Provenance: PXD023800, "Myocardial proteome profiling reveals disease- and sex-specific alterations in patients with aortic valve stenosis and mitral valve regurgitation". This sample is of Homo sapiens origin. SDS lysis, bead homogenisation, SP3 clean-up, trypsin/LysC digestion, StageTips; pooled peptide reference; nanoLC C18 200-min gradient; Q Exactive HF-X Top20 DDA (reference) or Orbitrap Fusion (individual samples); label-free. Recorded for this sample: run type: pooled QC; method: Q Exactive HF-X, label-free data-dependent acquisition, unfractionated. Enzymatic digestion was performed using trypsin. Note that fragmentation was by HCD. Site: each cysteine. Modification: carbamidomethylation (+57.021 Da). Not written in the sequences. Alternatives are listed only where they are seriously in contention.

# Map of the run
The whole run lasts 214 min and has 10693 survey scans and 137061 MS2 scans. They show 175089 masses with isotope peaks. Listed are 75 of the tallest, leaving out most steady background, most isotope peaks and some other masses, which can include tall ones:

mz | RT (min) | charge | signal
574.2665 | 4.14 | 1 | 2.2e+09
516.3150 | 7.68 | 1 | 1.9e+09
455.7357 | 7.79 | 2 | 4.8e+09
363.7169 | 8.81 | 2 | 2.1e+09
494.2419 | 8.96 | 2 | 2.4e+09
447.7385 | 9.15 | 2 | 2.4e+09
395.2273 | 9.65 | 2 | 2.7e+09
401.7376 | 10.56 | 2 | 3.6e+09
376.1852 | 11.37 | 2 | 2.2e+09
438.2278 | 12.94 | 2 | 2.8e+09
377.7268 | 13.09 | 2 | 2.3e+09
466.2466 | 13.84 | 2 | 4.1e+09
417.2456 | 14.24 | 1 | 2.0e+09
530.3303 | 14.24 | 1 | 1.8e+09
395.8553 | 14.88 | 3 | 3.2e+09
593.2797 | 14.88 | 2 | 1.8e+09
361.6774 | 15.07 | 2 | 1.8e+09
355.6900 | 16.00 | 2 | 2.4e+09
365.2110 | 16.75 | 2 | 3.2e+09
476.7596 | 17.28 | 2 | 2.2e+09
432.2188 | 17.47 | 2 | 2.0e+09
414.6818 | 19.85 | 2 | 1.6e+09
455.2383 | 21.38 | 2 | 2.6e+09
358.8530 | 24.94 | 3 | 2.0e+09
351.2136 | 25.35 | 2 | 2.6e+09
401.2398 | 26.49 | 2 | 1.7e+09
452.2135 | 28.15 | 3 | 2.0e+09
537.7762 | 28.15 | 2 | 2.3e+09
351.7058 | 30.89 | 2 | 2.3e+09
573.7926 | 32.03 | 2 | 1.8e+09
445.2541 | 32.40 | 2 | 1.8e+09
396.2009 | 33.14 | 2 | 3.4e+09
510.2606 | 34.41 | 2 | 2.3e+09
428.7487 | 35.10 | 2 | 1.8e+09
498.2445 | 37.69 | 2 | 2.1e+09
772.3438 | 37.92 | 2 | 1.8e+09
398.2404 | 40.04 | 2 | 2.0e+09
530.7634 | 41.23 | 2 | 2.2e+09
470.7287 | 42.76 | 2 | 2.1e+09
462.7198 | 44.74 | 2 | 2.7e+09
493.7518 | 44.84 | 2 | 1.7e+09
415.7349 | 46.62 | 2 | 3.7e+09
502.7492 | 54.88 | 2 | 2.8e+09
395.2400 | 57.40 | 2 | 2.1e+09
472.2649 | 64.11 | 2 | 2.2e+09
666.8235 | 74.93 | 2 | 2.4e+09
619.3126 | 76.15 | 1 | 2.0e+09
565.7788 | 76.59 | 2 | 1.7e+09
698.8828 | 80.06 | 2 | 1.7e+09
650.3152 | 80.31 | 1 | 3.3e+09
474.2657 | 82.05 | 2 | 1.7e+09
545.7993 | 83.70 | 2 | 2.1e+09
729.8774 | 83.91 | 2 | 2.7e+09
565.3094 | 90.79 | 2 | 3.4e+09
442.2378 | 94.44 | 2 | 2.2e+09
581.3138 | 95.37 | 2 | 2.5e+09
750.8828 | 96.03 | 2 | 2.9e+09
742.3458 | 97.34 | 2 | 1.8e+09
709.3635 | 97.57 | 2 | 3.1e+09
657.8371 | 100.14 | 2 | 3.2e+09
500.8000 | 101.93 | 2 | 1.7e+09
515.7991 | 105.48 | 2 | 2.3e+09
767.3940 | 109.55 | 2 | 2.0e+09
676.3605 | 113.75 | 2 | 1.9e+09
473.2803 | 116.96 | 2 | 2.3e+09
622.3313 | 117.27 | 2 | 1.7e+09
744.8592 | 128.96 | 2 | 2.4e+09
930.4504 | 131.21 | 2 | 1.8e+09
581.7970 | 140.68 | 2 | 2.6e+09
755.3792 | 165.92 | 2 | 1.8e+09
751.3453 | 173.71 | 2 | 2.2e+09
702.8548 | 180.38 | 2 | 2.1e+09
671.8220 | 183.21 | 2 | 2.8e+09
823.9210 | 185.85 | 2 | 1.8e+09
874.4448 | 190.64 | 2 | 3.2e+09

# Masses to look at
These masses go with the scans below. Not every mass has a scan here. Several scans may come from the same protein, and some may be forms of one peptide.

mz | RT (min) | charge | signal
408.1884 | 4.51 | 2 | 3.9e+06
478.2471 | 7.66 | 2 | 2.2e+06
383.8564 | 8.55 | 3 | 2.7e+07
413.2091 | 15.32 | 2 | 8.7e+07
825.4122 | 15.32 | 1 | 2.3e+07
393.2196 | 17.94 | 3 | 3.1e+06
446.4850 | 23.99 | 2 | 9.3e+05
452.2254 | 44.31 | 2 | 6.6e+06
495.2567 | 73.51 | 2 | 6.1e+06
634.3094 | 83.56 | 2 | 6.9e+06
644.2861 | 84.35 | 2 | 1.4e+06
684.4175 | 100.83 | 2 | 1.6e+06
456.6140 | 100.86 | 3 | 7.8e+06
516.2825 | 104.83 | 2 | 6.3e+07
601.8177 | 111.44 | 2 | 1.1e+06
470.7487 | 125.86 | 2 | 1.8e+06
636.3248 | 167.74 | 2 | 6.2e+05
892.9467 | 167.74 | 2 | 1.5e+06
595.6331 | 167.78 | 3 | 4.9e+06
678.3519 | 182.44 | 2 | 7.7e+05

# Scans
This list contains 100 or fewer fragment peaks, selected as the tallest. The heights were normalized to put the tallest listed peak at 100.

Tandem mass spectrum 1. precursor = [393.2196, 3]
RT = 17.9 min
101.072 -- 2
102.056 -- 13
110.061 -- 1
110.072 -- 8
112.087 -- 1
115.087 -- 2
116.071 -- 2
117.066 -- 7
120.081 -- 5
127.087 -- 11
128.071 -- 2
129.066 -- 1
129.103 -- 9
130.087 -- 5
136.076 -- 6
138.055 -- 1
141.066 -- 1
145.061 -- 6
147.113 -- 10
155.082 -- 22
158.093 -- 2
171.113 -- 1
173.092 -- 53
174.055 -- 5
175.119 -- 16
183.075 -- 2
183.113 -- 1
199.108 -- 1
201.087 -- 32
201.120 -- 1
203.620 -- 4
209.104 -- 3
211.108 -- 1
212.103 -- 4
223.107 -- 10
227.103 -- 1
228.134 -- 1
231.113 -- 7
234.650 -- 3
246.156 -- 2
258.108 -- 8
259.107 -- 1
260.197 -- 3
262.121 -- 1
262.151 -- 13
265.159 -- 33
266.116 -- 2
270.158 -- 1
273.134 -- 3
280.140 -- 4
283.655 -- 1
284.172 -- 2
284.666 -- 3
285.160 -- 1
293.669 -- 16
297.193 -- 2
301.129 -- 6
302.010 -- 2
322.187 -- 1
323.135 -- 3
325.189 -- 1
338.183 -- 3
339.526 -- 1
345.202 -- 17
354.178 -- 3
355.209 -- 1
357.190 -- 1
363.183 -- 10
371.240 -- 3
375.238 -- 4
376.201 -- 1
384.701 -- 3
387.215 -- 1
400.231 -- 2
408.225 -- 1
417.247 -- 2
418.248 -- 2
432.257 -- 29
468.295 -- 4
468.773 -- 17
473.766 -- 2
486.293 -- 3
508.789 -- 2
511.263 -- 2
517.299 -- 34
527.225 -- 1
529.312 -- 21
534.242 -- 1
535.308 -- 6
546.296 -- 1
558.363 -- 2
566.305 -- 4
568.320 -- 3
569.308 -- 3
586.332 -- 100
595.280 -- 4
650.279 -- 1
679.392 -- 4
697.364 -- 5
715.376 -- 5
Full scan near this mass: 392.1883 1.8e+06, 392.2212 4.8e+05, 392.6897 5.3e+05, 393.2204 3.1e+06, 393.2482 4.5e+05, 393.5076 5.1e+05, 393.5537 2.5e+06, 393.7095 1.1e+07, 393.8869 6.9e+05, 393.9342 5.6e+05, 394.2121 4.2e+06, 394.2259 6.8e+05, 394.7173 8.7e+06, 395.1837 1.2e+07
Leading candidate: GSPTRPNPPVR
Confidence: probable, 90%
Source protein: Dihydropyrimidinase-related protein 3 (DPYSL3, Q14195)
Assigned peaks: 112.087 (imm R-NH3), 117.066 (a2+), 145.061 (b2+), 158.093 (y1-NH3+), 175.119 (y1+), 234.650 (y4++), 345.202 (y9+++), 371.240 (y3+), 387.215 (precursor-H2O+++), 418.248 (y7++), 468.295 (y4+), 468.773 (y8++), 508.789 (y9-NH3++), 517.299 (y9++), 679.392 (y6+)

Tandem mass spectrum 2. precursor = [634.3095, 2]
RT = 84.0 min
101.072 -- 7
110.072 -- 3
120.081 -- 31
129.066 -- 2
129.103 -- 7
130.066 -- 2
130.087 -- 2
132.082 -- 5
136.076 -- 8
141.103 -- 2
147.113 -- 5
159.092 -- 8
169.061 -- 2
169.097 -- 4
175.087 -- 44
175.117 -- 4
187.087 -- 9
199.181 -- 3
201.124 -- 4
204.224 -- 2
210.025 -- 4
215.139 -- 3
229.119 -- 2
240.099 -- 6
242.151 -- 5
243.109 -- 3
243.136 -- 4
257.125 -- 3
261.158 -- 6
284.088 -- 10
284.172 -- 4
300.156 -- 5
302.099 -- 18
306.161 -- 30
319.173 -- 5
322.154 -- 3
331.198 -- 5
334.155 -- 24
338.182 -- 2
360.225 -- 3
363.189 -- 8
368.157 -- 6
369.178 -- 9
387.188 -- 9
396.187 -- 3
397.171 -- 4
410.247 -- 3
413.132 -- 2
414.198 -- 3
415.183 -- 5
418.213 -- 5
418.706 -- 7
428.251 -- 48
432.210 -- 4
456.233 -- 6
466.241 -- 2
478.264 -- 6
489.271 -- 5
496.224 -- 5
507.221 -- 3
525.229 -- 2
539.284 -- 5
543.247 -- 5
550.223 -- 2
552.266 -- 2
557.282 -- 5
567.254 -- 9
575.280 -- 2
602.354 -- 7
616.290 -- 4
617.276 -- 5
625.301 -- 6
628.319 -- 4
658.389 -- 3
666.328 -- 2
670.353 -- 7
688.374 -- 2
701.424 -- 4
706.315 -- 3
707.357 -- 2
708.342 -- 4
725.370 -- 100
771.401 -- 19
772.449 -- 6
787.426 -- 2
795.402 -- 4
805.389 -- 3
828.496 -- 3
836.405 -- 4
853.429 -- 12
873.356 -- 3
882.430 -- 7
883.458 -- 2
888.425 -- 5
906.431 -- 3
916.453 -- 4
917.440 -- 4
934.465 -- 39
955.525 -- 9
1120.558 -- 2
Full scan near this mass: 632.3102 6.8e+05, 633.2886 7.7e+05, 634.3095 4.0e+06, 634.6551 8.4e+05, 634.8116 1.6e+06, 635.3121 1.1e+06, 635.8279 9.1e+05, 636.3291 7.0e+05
Leading candidate: FWYTNQPPSK
Confidence: confident, 99%
Source protein: Transmembrane protein 182 (TMEM182, Q6ZP80)
Assigned peaks: 101.072 (imm Q), 120.081 (imm F), 129.103 (y1-H2O+), 130.087 (y1-NH3+), 136.076 (imm Y), 147.113 (y1+), 159.092 (imm W), 306.161 (a2+), 331.198 (y3+), 334.155 (b2+), 428.251 (y4+), 507.221 (internal YTNQ), 539.284 (y5-NH3+), 552.266 (y9-NH3++), 625.301 (precursor-H2O++), 670.353 (y6+), 771.401 (y7+), 916.453 (y8-H2O+), 917.440 (y8-NH3+), 934.465 (y8+)

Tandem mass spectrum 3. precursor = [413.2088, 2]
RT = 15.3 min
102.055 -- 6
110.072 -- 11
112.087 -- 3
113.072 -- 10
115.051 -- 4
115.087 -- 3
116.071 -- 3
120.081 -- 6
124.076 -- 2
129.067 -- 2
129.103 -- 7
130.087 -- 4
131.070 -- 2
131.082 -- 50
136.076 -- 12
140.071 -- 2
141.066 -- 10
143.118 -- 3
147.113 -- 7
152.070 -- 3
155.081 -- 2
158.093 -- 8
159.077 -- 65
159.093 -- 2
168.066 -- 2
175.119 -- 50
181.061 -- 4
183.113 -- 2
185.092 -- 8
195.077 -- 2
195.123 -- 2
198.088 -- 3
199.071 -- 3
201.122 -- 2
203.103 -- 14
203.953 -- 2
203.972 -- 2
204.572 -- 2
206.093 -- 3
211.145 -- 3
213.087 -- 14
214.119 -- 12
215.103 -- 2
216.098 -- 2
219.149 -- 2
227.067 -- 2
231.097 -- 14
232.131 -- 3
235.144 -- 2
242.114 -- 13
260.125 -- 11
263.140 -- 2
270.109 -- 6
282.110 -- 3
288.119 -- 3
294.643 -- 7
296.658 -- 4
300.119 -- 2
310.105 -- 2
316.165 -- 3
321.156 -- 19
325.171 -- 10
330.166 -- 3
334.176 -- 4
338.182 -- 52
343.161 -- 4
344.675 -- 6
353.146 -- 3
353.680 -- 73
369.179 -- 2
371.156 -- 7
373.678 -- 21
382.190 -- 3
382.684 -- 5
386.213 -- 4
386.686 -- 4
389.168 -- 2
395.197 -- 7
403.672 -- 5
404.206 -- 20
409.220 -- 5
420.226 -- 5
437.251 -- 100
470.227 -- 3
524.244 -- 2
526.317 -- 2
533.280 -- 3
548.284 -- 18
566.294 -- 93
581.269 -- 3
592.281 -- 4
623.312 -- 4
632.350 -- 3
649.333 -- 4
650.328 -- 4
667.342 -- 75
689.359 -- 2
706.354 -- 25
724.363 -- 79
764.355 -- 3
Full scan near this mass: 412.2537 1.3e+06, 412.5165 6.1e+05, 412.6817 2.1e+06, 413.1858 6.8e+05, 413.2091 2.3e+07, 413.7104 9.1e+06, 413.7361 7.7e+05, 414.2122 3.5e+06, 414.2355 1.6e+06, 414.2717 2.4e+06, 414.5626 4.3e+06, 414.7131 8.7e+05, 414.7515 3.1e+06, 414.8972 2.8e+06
Leading candidate: TGTEVYR
Confidence: confident, 99%
Source protein: Platelet glycoprotein 4 (CD36, P16671)
Assigned peaks: 102.055 (imm E), 112.087 (imm R-NH3), 131.082 (a2+), 136.076 (imm Y), 141.066 (b2-H2O+), 158.093 (y1-NH3+), 159.077 (b2+), 175.119 (y1+), 203.103 (internal TE-CO), 213.087 (internal TE-H2O), 231.097 (internal TE), 232.131 (a3+), 235.144 (internal VY-CO), 242.114 (b3-H2O+), 260.125 (b3+), 263.140 (internal VY), 270.109 (internal GTE-H2O), 288.119 (internal GTE), 321.156 (y2-NH3+), 325.171 (y5-H2O++), 330.166 (internal TEV), 334.176 (y5++), 338.182 (y2+), 353.680 (y6-H2O++), 371.156 (b4-H2O+), 389.168 (b4+), 404.206 (precursor-H2O++), 420.226 (y3-NH3+), 437.251 (y3+), 470.227 (b5-H2O+), 548.284 (y4-H2O+), 566.294 (y4+), 649.333 (y5-H2O+), 667.342 (y5+), 706.354 (y6-H2O+), 724.363 (y6+)

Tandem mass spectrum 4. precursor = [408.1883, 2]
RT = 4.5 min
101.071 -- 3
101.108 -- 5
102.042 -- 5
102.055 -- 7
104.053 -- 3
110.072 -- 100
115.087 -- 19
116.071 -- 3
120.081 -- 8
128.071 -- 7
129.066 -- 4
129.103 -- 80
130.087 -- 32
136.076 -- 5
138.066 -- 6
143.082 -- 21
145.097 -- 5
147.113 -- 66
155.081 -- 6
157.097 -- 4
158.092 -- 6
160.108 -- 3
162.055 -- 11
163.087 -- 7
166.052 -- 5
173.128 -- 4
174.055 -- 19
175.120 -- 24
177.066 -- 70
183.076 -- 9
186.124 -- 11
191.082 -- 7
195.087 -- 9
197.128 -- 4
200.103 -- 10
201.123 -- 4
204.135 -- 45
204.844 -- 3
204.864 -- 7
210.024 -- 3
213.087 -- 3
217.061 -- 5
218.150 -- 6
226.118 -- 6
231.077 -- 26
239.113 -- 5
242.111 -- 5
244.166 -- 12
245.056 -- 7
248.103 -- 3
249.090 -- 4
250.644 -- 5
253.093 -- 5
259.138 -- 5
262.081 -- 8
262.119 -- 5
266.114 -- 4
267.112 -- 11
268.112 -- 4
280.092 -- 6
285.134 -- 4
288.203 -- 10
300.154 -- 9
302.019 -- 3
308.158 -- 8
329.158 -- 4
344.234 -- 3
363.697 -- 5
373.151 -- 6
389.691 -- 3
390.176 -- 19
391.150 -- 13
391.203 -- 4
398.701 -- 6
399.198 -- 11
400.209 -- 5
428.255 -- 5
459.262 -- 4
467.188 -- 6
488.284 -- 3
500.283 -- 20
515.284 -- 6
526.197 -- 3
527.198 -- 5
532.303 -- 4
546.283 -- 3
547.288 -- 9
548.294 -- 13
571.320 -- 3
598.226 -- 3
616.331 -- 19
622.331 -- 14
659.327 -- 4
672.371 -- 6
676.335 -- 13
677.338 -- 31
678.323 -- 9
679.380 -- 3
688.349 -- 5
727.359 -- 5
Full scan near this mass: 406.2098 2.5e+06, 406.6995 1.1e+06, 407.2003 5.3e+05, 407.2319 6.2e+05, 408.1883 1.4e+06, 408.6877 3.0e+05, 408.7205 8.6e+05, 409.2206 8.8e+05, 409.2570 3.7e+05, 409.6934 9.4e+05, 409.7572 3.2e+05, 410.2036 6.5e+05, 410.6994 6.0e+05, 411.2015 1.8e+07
Leading candidate: HDDVMAK
Confidence: confident, 98%
Source protein: 26S proteasome non-ATPase regulatory subunit 1 (PSMD1, Q99460)
Assigned peaks: 101.108 (imm K), 104.053 (imm M), 110.072 (imm H), 129.103 (y1-H2O+), 130.087 (y1-NH3+), 147.113 (y1+), 201.123 (y2-NH3+), 218.150 (y2+), 253.093 (b2+), 467.188 (b4+), 598.226 (b5+), 678.323 (y6+)

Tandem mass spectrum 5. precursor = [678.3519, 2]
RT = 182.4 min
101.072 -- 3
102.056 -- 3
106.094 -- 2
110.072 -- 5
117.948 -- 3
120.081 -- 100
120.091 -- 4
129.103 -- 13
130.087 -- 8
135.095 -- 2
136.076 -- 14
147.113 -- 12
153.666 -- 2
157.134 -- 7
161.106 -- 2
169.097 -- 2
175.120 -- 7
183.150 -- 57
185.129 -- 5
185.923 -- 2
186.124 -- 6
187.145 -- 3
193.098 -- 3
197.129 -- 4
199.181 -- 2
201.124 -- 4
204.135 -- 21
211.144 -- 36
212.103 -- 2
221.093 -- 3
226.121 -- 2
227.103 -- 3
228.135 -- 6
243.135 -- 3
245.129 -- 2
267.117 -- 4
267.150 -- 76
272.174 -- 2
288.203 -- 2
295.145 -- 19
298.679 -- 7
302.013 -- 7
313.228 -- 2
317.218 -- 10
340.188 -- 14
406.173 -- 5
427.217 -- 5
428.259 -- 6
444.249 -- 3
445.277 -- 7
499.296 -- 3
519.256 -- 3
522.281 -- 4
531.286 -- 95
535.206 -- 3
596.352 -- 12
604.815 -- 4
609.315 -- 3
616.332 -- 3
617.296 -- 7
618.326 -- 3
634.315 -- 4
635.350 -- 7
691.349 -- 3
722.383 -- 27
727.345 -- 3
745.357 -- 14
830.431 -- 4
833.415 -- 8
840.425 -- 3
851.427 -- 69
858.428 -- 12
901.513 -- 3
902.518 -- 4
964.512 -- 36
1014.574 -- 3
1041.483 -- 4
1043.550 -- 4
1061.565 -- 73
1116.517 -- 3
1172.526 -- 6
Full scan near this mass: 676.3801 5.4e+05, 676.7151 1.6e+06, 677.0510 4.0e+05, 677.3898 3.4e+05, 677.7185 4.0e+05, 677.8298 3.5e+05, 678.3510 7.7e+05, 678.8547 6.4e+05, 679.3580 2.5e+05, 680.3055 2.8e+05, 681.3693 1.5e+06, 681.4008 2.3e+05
Leading candidate: FFPLESW[+3.9949]QIGK
Confidence: probable, 90%
Source protein: D-dopachrome decarboxylase (DDT, P30046)
Assigned peaks: 101.072 (imm Q), 102.056 (imm E), 120.081 (imm F), 129.103 (y1-H2O+), 130.087 (y1-NH3+), 147.113 (y1+), 183.150 (internal PL-CO), 186.124 (y2-H2O+), 204.135 (y2+), 211.144 (internal PL), 243.135 (internal LE), 245.129 (internal FP), 267.150 (a2+), 295.145 (b2+), 317.218 (y3+), 340.188 (internal PLE), 406.173 (internal SW[+3.9949]Q), 427.217 (internal PLES), 445.277 (y4+), 519.256 (internal SW[+3.9949]QI), 522.281 (y9-H2O++), 531.286 (y9++), 604.815 (y10++), 617.296 (internal PLESW[+3.9949]), 618.326 (y5-NH3+), 635.350 (y5+), 722.383 (y6+), 745.357 (internal PLESW[+3.9949]Q), 833.415 (y7-H2O+), 851.427 (y7+), 964.512 (y8+), 1043.550 (y9-H2O+), 1061.565 (y9+)

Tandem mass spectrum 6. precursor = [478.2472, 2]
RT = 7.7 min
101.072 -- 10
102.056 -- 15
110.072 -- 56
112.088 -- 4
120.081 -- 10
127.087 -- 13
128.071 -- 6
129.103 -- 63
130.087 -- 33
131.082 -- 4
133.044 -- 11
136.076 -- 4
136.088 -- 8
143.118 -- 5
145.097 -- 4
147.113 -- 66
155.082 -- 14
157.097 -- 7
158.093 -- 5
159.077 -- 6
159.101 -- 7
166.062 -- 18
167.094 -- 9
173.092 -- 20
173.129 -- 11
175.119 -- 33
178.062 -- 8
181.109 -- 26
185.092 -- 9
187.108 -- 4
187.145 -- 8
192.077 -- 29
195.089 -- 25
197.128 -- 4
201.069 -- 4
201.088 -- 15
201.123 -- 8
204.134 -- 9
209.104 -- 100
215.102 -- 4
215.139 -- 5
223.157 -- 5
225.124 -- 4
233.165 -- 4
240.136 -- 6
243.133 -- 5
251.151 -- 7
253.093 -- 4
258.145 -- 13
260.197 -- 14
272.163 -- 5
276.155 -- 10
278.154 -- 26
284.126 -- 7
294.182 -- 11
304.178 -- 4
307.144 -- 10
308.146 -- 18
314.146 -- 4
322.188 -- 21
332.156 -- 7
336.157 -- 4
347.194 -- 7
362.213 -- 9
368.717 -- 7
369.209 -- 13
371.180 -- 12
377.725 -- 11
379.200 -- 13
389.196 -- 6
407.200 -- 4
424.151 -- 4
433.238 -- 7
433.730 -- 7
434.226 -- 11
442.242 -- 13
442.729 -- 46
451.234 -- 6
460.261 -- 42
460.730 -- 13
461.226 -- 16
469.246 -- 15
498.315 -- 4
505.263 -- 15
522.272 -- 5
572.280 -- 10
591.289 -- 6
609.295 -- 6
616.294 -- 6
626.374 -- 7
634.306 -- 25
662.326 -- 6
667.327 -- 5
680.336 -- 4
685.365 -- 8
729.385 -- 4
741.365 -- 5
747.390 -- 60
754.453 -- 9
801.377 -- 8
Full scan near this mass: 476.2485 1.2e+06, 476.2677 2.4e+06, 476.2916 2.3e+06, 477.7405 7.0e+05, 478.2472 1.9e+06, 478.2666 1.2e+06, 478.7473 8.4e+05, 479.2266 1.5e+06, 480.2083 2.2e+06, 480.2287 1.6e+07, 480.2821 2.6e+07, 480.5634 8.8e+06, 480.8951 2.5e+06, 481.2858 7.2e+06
Leading candidate: AHLEASAEK
Confidence: confident, 99%
Source protein: Utrophin (UTRN, P46939)
Assigned peaks: 102.056 (imm E), 110.072 (imm H), 129.103 (y1-H2O+), 130.087 (y1-NH3+), 131.082 (internal AS-CO), 147.113 (y1+), 159.077 (internal AS), 173.092 (internal EA-CO), 181.109 (a2+), 201.088 (internal EA), 209.104 (b2+), 215.139 (internal LE-CO), 223.157 (internal HL-CO), 225.124 (internal LE-H2O), 243.133 (internal LE), 251.151 (internal HL), 258.145 (y2-H2O+), 276.155 (y2+), 304.178 (b3-H2O+), 322.188 (b3+), 347.194 (y3+), 434.226 (y4+), 442.729 (y8++), 451.234 (b4+), 469.246 (precursor-H2O++), 505.263 (y5+), 522.272 (b5+), 591.289 (b6-H2O+), 609.295 (b6+), 616.294 (y6-H2O+), 634.306 (y6+), 662.326 (b7-H2O+), 680.336 (b7+), 729.385 (y7-H2O+), 747.390 (y7+)

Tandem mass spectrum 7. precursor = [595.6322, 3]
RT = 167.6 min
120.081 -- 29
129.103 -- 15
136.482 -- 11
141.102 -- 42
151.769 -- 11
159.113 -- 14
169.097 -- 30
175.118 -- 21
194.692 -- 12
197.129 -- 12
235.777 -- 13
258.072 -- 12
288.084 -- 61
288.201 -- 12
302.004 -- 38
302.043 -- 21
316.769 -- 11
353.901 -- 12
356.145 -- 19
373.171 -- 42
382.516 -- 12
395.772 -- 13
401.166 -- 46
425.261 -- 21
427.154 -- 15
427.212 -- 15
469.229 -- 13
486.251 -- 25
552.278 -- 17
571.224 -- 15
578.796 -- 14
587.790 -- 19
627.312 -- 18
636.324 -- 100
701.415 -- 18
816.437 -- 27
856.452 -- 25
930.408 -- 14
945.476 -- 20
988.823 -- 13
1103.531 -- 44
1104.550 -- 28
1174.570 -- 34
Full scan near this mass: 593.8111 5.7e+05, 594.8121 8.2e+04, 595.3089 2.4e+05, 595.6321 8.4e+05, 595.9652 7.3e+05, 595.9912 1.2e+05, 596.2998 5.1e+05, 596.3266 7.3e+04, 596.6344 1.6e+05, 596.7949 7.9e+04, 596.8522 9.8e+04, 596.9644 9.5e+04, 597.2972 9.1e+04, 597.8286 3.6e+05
Leading candidate: GDDLLPAGTEDYIHIR
Confidence: confident, 99%
Source protein: Eukaryotic translation initiation factor 1b (EIF1B, O60739) (or a close relative)
Assigned peaks: 141.102 (internal PA-CO), 169.097 (internal PA), 175.118 (y1+), 288.084 (b3+), 288.201 (y2+), 373.171 (a4+), 401.166 (b4+), 425.261 (y3+), 552.278 (y9++), 578.796 (y10-H2O++), 587.790 (y10++), 627.312 (y11-H2O++), 636.324 (y11++), 701.415 (y5+), 816.437 (y6+), 945.476 (y7+), 1103.531 (y9+), 1174.570 (y10+)

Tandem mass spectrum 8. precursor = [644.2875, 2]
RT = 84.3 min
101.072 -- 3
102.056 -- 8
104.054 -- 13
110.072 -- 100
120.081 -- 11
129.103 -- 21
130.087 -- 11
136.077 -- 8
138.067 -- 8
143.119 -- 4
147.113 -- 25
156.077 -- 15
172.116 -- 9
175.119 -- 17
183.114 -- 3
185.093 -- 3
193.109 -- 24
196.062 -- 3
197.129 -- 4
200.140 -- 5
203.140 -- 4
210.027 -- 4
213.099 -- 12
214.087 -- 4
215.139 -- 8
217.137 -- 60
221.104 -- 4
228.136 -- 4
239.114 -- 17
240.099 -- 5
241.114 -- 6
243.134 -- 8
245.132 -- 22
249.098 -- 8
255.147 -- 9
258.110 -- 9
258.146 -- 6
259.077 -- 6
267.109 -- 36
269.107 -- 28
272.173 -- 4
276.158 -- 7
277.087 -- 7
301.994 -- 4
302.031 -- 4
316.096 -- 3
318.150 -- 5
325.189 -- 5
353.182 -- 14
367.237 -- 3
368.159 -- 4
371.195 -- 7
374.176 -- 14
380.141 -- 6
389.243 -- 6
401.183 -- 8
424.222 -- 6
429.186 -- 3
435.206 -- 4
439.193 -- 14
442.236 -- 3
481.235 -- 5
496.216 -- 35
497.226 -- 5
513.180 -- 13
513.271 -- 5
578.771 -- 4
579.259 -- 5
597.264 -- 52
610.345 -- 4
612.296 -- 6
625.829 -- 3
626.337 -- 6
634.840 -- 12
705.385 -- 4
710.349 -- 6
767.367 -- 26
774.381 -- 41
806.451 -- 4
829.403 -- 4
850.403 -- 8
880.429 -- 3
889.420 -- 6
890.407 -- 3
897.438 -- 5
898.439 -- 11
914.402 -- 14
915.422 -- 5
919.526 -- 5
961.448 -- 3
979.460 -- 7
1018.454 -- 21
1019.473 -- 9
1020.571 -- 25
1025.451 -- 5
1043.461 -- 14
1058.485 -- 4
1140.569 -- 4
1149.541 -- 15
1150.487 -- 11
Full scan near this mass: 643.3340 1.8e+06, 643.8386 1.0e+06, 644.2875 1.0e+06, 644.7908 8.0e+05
Leading candidate: MLEM[+15.9949]GITGPEGH
Confidence: confident, 99%
Source protein: Dihydropyrimidinase-related protein 3 (DPYSL3, Q14195)
Assigned peaks: 102.056 (imm E), 104.054 (imm M), 110.072 (imm H), 138.067 (y1-H2O+), 156.077 (y1+), 213.099 (y2+), 217.137 (a2+), 245.132 (b2+), 318.150 (internal M[+15.9949]GI), 374.176 (b3+), 439.193 (y4+), 496.216 (y5+), 578.771 (y11++), 579.259 (y6-H2O+), 597.264 (y6+), 710.349 (y7+), 767.367 (y8+), 850.403 (y9-CH4SO+), 914.402 (y9+), 1025.451 (y10-H2O+), 1043.461 (y10+)

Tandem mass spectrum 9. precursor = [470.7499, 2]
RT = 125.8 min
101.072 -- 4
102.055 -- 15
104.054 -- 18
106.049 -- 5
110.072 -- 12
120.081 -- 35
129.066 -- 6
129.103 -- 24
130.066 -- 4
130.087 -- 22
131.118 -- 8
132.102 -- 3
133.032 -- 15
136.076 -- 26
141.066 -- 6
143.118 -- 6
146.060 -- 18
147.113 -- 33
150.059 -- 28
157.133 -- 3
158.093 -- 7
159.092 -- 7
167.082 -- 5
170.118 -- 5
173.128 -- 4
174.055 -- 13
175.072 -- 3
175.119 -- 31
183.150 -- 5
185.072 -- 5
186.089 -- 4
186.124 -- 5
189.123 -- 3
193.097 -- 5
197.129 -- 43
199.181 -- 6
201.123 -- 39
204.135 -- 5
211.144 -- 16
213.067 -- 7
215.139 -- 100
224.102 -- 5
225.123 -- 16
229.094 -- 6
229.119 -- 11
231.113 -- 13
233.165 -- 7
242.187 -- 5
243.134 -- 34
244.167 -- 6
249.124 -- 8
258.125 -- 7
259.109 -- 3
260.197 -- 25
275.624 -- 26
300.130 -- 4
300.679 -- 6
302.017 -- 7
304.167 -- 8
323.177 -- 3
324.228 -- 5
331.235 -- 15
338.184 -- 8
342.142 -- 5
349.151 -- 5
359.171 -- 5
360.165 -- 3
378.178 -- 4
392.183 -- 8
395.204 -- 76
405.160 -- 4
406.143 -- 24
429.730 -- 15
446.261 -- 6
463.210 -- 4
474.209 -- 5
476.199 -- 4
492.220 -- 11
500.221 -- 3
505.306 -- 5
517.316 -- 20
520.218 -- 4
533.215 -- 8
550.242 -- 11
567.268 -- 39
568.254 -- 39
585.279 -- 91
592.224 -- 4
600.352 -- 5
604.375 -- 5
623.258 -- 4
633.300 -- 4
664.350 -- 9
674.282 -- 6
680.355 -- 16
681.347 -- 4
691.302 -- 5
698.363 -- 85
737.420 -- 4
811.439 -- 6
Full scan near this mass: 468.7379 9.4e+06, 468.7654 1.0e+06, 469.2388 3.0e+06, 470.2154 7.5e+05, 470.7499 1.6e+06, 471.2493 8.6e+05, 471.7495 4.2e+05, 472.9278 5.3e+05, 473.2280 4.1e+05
Leading candidate: ELLW[+3.9949]GYR
Confidence: probable, 85%
Source protein: Platelet glycoprotein 4 (CD36, P16671) (or a close relative)
Assigned peaks: 102.055 (a1+), 136.076 (imm Y), 158.093 (y1-NH3+), 159.092 (imm W), 175.119 (y1+), 215.139 (a2+), 225.123 (b2-H2O+), 243.134 (b2+), 338.184 (y2+), 378.178 (y3-NH3+), 395.204 (y3+), 567.268 (y4-H2O+), 568.254 (y4-NH3+), 585.279 (y4+), 698.363 (y5+), 811.439 (y6+)

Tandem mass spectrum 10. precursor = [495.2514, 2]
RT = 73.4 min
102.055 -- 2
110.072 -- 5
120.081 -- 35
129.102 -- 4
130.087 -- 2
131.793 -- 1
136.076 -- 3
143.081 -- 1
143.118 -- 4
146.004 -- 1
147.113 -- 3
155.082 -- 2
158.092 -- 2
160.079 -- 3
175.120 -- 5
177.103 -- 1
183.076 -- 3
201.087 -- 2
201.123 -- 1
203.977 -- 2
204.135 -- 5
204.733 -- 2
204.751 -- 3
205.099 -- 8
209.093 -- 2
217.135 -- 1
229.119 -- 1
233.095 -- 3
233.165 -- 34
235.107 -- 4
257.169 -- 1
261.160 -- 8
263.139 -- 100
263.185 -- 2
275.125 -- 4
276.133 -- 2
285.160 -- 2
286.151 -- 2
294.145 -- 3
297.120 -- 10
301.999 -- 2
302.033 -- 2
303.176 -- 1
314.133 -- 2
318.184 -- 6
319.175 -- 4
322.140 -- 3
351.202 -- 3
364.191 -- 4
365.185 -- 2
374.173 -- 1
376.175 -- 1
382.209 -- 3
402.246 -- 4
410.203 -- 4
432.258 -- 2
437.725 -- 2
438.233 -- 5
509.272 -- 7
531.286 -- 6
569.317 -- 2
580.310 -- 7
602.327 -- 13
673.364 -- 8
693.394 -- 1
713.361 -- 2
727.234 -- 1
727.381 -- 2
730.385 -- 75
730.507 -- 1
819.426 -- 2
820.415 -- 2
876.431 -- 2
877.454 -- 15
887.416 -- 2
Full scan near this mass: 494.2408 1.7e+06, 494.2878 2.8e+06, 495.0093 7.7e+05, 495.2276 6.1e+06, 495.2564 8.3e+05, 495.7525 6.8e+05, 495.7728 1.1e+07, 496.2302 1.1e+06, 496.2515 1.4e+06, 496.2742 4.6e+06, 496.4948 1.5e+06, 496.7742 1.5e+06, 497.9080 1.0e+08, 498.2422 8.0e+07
Leading candidate: no reliable match
A peptide near this m/z would explain some peaks: LFGAAEVQR, 2+, precursor 495.77. Ions: 175.120 (y1+), 261.160 (b2+), 303.176 (y2+), 318.184 (b3+), 402.246 (y3+), 531.286 (y4+), 602.327 (y5+), 673.364 (y6+), 730.385 (y7+), 877.454 (y8+)

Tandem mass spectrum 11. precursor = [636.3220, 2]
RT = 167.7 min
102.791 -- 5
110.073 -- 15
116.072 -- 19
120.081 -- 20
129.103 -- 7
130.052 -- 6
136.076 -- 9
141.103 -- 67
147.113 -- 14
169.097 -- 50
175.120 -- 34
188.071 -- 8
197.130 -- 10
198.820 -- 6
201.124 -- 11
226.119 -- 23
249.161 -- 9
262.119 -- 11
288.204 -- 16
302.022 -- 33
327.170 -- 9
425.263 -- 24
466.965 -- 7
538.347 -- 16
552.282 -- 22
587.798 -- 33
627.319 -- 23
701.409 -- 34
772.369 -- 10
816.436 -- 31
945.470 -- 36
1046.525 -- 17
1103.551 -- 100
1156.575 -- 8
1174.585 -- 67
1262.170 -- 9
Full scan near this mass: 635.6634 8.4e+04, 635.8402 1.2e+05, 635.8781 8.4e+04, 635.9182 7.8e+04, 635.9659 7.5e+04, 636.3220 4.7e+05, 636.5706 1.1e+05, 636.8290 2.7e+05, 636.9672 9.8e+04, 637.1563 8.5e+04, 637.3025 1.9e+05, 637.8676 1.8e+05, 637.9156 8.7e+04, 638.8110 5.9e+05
Against scan 7, the neutral mass is about 513.25 Da lighter. The peaks in common include that scan's y3+, y5+, y6+, y7+, y9+, y9++, y10+ and y10++.
Leading candidate: PAGTEDYIHIR
Confidence: confident, 99%
Source protein: Eukaryotic translation initiation factor 1b (EIF1B, O60739) (or a close relative)
Assigned peaks: 110.073 (imm H), 136.076 (imm Y), 141.103 (a2+), 169.097 (b2+), 175.120 (y1+), 226.119 (b3+), 288.204 (y2+), 327.170 (b4+), 425.263 (y3+), 538.347 (y4+), 552.282 (y9++), 587.798 (y10++), 627.319 (precursor-H2O++), 701.409 (y5+), 816.436 (y6+), 945.470 (y7+), 1046.525 (y8+), 1103.551 (y9+), 1156.575 (y10-H2O+), 1174.585 (y10+)

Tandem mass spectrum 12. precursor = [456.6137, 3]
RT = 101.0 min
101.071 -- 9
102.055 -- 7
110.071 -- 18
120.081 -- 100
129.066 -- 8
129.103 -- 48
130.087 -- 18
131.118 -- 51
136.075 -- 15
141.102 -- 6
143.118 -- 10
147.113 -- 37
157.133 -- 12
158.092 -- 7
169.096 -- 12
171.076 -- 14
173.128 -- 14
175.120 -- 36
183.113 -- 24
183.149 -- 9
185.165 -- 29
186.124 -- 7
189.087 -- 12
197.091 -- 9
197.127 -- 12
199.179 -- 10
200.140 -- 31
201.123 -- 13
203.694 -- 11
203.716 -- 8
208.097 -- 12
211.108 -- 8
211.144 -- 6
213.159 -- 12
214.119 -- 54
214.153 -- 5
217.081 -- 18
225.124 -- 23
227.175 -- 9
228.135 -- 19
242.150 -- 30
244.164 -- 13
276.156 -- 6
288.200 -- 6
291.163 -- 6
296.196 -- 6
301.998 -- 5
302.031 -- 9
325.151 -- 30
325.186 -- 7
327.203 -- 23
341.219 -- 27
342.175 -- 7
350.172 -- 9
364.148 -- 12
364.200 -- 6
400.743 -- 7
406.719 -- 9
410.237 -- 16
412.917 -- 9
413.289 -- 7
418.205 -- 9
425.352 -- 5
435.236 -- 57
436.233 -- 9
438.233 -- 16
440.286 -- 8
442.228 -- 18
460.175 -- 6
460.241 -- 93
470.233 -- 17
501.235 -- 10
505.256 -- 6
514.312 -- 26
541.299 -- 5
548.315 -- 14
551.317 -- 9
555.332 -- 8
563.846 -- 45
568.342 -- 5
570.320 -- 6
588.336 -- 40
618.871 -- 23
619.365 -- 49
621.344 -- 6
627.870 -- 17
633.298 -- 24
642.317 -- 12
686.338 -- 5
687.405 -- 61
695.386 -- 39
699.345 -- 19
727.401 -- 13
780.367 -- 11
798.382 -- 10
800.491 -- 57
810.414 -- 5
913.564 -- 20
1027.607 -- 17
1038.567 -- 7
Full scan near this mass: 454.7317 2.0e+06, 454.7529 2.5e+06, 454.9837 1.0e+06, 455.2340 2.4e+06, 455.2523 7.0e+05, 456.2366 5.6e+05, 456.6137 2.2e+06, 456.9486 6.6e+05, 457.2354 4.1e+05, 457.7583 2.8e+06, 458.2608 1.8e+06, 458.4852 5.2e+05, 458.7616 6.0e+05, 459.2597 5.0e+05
Leading candidate: LQVNLLVKPSEK
Confidence: confident, 99%
Source protein: Platelet glycoprotein 4 (CD36, P16671)
Assigned peaks: 101.071 (imm Q), 102.055 (imm E), 129.103 (y1-H2O+), 130.087 (y1-NH3+), 147.113 (y1+), 214.153 (a2+), 225.124 (b2-NH3+), 242.150 (b2+), 276.156 (y2+), 327.203 (internal VNL), 341.219 (b3+), 342.175 (internal QVN), 400.743 (y7++), 438.233 (b4-NH3+), 440.286 (internal VNLL), 442.228 (y4-H2O+), 460.241 (y4+), 514.312 (y9++), 551.317 (b5-NH3+), 555.332 (y10-NH3++), 563.846 (y10++), 568.342 (b5+), 570.320 (y5-H2O+), 588.336 (y5+), 618.871 (y11-H2O++), 619.365 (y11-NH3++), 627.870 (y11++), 687.405 (y6+), 800.491 (y7+), 1027.607 (y9+)

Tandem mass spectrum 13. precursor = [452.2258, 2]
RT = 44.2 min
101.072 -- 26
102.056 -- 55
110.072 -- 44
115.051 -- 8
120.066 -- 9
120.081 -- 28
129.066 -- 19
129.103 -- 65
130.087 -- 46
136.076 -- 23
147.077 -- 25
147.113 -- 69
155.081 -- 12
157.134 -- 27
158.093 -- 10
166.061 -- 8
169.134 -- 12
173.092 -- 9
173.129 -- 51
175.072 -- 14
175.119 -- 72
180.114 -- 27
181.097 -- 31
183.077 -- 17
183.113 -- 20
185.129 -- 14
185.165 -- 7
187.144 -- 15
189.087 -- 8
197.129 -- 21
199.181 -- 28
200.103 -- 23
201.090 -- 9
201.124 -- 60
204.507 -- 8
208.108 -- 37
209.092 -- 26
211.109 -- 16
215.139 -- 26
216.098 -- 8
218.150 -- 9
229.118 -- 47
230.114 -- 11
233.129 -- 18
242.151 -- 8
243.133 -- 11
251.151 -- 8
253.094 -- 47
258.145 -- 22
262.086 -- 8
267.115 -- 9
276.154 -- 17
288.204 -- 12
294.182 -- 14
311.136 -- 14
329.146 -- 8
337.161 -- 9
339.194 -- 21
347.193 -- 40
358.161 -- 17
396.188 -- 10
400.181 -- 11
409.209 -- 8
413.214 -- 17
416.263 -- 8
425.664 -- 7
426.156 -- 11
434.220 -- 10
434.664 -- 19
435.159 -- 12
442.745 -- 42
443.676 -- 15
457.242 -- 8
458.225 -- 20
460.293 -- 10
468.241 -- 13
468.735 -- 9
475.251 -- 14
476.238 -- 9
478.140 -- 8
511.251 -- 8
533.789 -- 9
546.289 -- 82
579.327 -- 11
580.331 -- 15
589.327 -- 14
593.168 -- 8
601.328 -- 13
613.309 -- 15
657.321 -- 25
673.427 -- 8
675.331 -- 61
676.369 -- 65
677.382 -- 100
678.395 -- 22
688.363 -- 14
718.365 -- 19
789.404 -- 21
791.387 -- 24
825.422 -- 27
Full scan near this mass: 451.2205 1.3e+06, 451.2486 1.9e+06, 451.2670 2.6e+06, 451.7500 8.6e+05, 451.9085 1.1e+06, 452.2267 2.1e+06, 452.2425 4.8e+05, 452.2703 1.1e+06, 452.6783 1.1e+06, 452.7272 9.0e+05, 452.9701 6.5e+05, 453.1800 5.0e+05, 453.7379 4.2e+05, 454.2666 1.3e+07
Leading candidate: DLEIEER
Confidence: unlikely, 25%
Source protein: Ankyrin repeat domain-containing protein 11 (ANKRD11, Q6UB99), if the peptide is right
Assigned peaks: 102.056 (imm E), 158.093 (y1-NH3+), 175.119 (y1+), 201.124 (a2+), 211.109 (b2-H2O+), 229.118 (b2+), 358.161 (b3+), 546.289 (y4+), 657.321 (y5-H2O+), 675.331 (y5+)

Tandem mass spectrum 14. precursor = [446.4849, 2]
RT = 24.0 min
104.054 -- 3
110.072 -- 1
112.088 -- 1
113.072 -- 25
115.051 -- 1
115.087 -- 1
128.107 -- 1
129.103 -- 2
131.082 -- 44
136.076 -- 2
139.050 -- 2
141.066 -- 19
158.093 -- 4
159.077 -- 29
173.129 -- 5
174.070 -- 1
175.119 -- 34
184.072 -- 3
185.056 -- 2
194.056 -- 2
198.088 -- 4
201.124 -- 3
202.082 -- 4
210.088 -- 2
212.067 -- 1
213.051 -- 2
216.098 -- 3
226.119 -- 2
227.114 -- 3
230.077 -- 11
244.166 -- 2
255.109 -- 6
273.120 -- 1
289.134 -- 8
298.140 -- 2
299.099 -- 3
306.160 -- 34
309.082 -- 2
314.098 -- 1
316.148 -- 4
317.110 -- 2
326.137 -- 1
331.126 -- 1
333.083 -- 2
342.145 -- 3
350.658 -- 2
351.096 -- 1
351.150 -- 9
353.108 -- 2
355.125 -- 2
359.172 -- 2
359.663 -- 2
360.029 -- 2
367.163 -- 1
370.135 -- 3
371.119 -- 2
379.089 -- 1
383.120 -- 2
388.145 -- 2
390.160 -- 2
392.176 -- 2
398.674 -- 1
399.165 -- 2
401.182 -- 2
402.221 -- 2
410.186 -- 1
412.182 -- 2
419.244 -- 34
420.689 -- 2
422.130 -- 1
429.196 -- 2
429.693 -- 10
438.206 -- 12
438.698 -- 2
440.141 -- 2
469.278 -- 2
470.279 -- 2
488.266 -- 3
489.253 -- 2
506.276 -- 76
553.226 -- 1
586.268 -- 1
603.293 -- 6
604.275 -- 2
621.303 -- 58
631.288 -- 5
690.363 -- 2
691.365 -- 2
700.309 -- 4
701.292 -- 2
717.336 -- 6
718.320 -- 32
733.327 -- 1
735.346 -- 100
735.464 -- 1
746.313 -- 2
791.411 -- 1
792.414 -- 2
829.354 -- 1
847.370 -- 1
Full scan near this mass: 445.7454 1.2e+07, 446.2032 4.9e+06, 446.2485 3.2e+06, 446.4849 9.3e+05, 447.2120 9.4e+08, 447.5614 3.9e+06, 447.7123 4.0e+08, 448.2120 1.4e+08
Leading candidate: none found
A peptide near this m/z would explain some peaks: GTNDSLMR, 2+, precursor 447.21. Ions: 159.077 (b2+), 175.119 (y1+), 273.120 (b3+), 306.160 (y2+), 388.145 (b4+), 419.244 (y3+), 506.276 (y4+), 621.303 (y5+), 735.346 (y6+)

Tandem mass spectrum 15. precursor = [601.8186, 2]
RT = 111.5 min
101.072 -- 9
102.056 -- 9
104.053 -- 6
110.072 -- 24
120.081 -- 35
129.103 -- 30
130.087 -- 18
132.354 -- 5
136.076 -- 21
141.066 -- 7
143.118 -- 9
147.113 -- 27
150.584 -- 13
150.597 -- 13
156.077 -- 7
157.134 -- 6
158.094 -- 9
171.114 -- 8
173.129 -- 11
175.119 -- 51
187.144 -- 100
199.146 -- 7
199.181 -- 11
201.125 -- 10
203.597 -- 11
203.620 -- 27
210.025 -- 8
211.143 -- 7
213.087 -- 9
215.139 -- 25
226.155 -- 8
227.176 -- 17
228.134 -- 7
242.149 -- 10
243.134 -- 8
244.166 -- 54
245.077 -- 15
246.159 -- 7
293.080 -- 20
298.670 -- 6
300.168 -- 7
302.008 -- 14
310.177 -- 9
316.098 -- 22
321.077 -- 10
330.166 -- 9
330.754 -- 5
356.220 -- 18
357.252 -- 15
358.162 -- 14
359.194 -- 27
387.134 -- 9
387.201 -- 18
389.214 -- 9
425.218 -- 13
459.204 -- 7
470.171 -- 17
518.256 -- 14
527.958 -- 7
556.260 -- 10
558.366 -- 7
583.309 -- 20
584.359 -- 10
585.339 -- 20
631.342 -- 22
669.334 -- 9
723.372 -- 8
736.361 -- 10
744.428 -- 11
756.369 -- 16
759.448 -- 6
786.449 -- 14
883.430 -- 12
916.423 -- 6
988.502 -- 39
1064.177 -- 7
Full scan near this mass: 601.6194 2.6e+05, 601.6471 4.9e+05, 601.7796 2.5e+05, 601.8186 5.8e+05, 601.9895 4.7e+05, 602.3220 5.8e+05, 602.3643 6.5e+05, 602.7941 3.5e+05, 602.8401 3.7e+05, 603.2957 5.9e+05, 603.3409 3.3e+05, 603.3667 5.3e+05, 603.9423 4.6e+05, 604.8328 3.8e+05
Leading candidate: TLDEILENQK
Confidence: confident, 99%
Source protein: Utrophin (UTRN, P46939)
Assigned peaks: 101.072 (imm Q), 102.056 (imm E), 129.103 (y1-H2O+), 130.087 (y1-NH3+), 147.113 (y1+), 187.144 (a2+), 215.139 (b2+), 330.166 (b3+), 356.220 (internal EIL), 358.162 (internal LDE), 389.214 (y3+), 459.204 (b4+), 518.256 (y4+), 631.342 (y5+), 744.428 (y6+), 988.502 (y8+)

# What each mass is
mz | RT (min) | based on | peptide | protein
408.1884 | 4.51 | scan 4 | HDDVMAK | PSMD1
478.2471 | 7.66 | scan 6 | AHLEASAEK | UTRN
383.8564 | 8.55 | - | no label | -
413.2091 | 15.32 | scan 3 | TGTEVYR | CD36
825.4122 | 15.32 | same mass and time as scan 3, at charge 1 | TGTEVYR | CD36
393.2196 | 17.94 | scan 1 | GSPTRPNPPVR | DPYSL3
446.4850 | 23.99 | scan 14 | no label | -
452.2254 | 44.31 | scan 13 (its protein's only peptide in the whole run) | DLEIEER (only a guess) | ANKRD11, if the peptide is right (rests on one peptide)
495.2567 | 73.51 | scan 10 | no label | -
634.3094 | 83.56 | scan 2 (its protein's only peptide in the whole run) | FWYTNQPPSK | TMEM182 (rests on one peptide)
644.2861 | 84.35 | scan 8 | MLEM[+15.9949]GITGPEGH | DPYSL3
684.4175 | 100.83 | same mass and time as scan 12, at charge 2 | LQVNLLVKPSEK | CD36
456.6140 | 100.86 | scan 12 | LQVNLLVKPSEK | CD36
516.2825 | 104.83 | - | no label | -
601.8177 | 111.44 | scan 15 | TLDEILENQK | UTRN
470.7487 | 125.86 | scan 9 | ELLW[+3.9949]GYR | CD36 (or a close relative)
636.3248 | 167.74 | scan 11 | PAGTEDYIHIR | EIF1B (or a close relative)
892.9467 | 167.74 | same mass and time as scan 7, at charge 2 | GDDLLPAGTEDYIHIR | EIF1B (or a close relative)
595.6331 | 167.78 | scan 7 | GDDLLPAGTEDYIHIR | EIF1B (or a close relative)
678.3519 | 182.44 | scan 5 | FFPLESW[+3.9949]QIGK | DDT

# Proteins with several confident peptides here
- Scans 1 and 8: 2 peptides of Dihydropyrimidinase-related protein 3 (DPYSL3, Q14195). These scans cover residues 212-223 and 521-531 of its 570 residues.
- Scans 3, 9 and 12: 3 peptides of Platelet glycoprotein 4 (CD36, P16671). These scans cover residues 57-63, 177-183 and 387-398 of its 472 residues. 1 of the peptides could also come from a close relative.
- Scans 6 and 15: 2 peptides of Utrophin (UTRN, P46939). These scans cover residues 952-961 and 2552-2560 of its 3433 residues.
- Scans 7 and 11: 2 peptides of Eukaryotic translation initiation factor 1b (EIF1B, O60739). These scans cover residues 19-34 of its 113 residues. Each could also come from a close relative.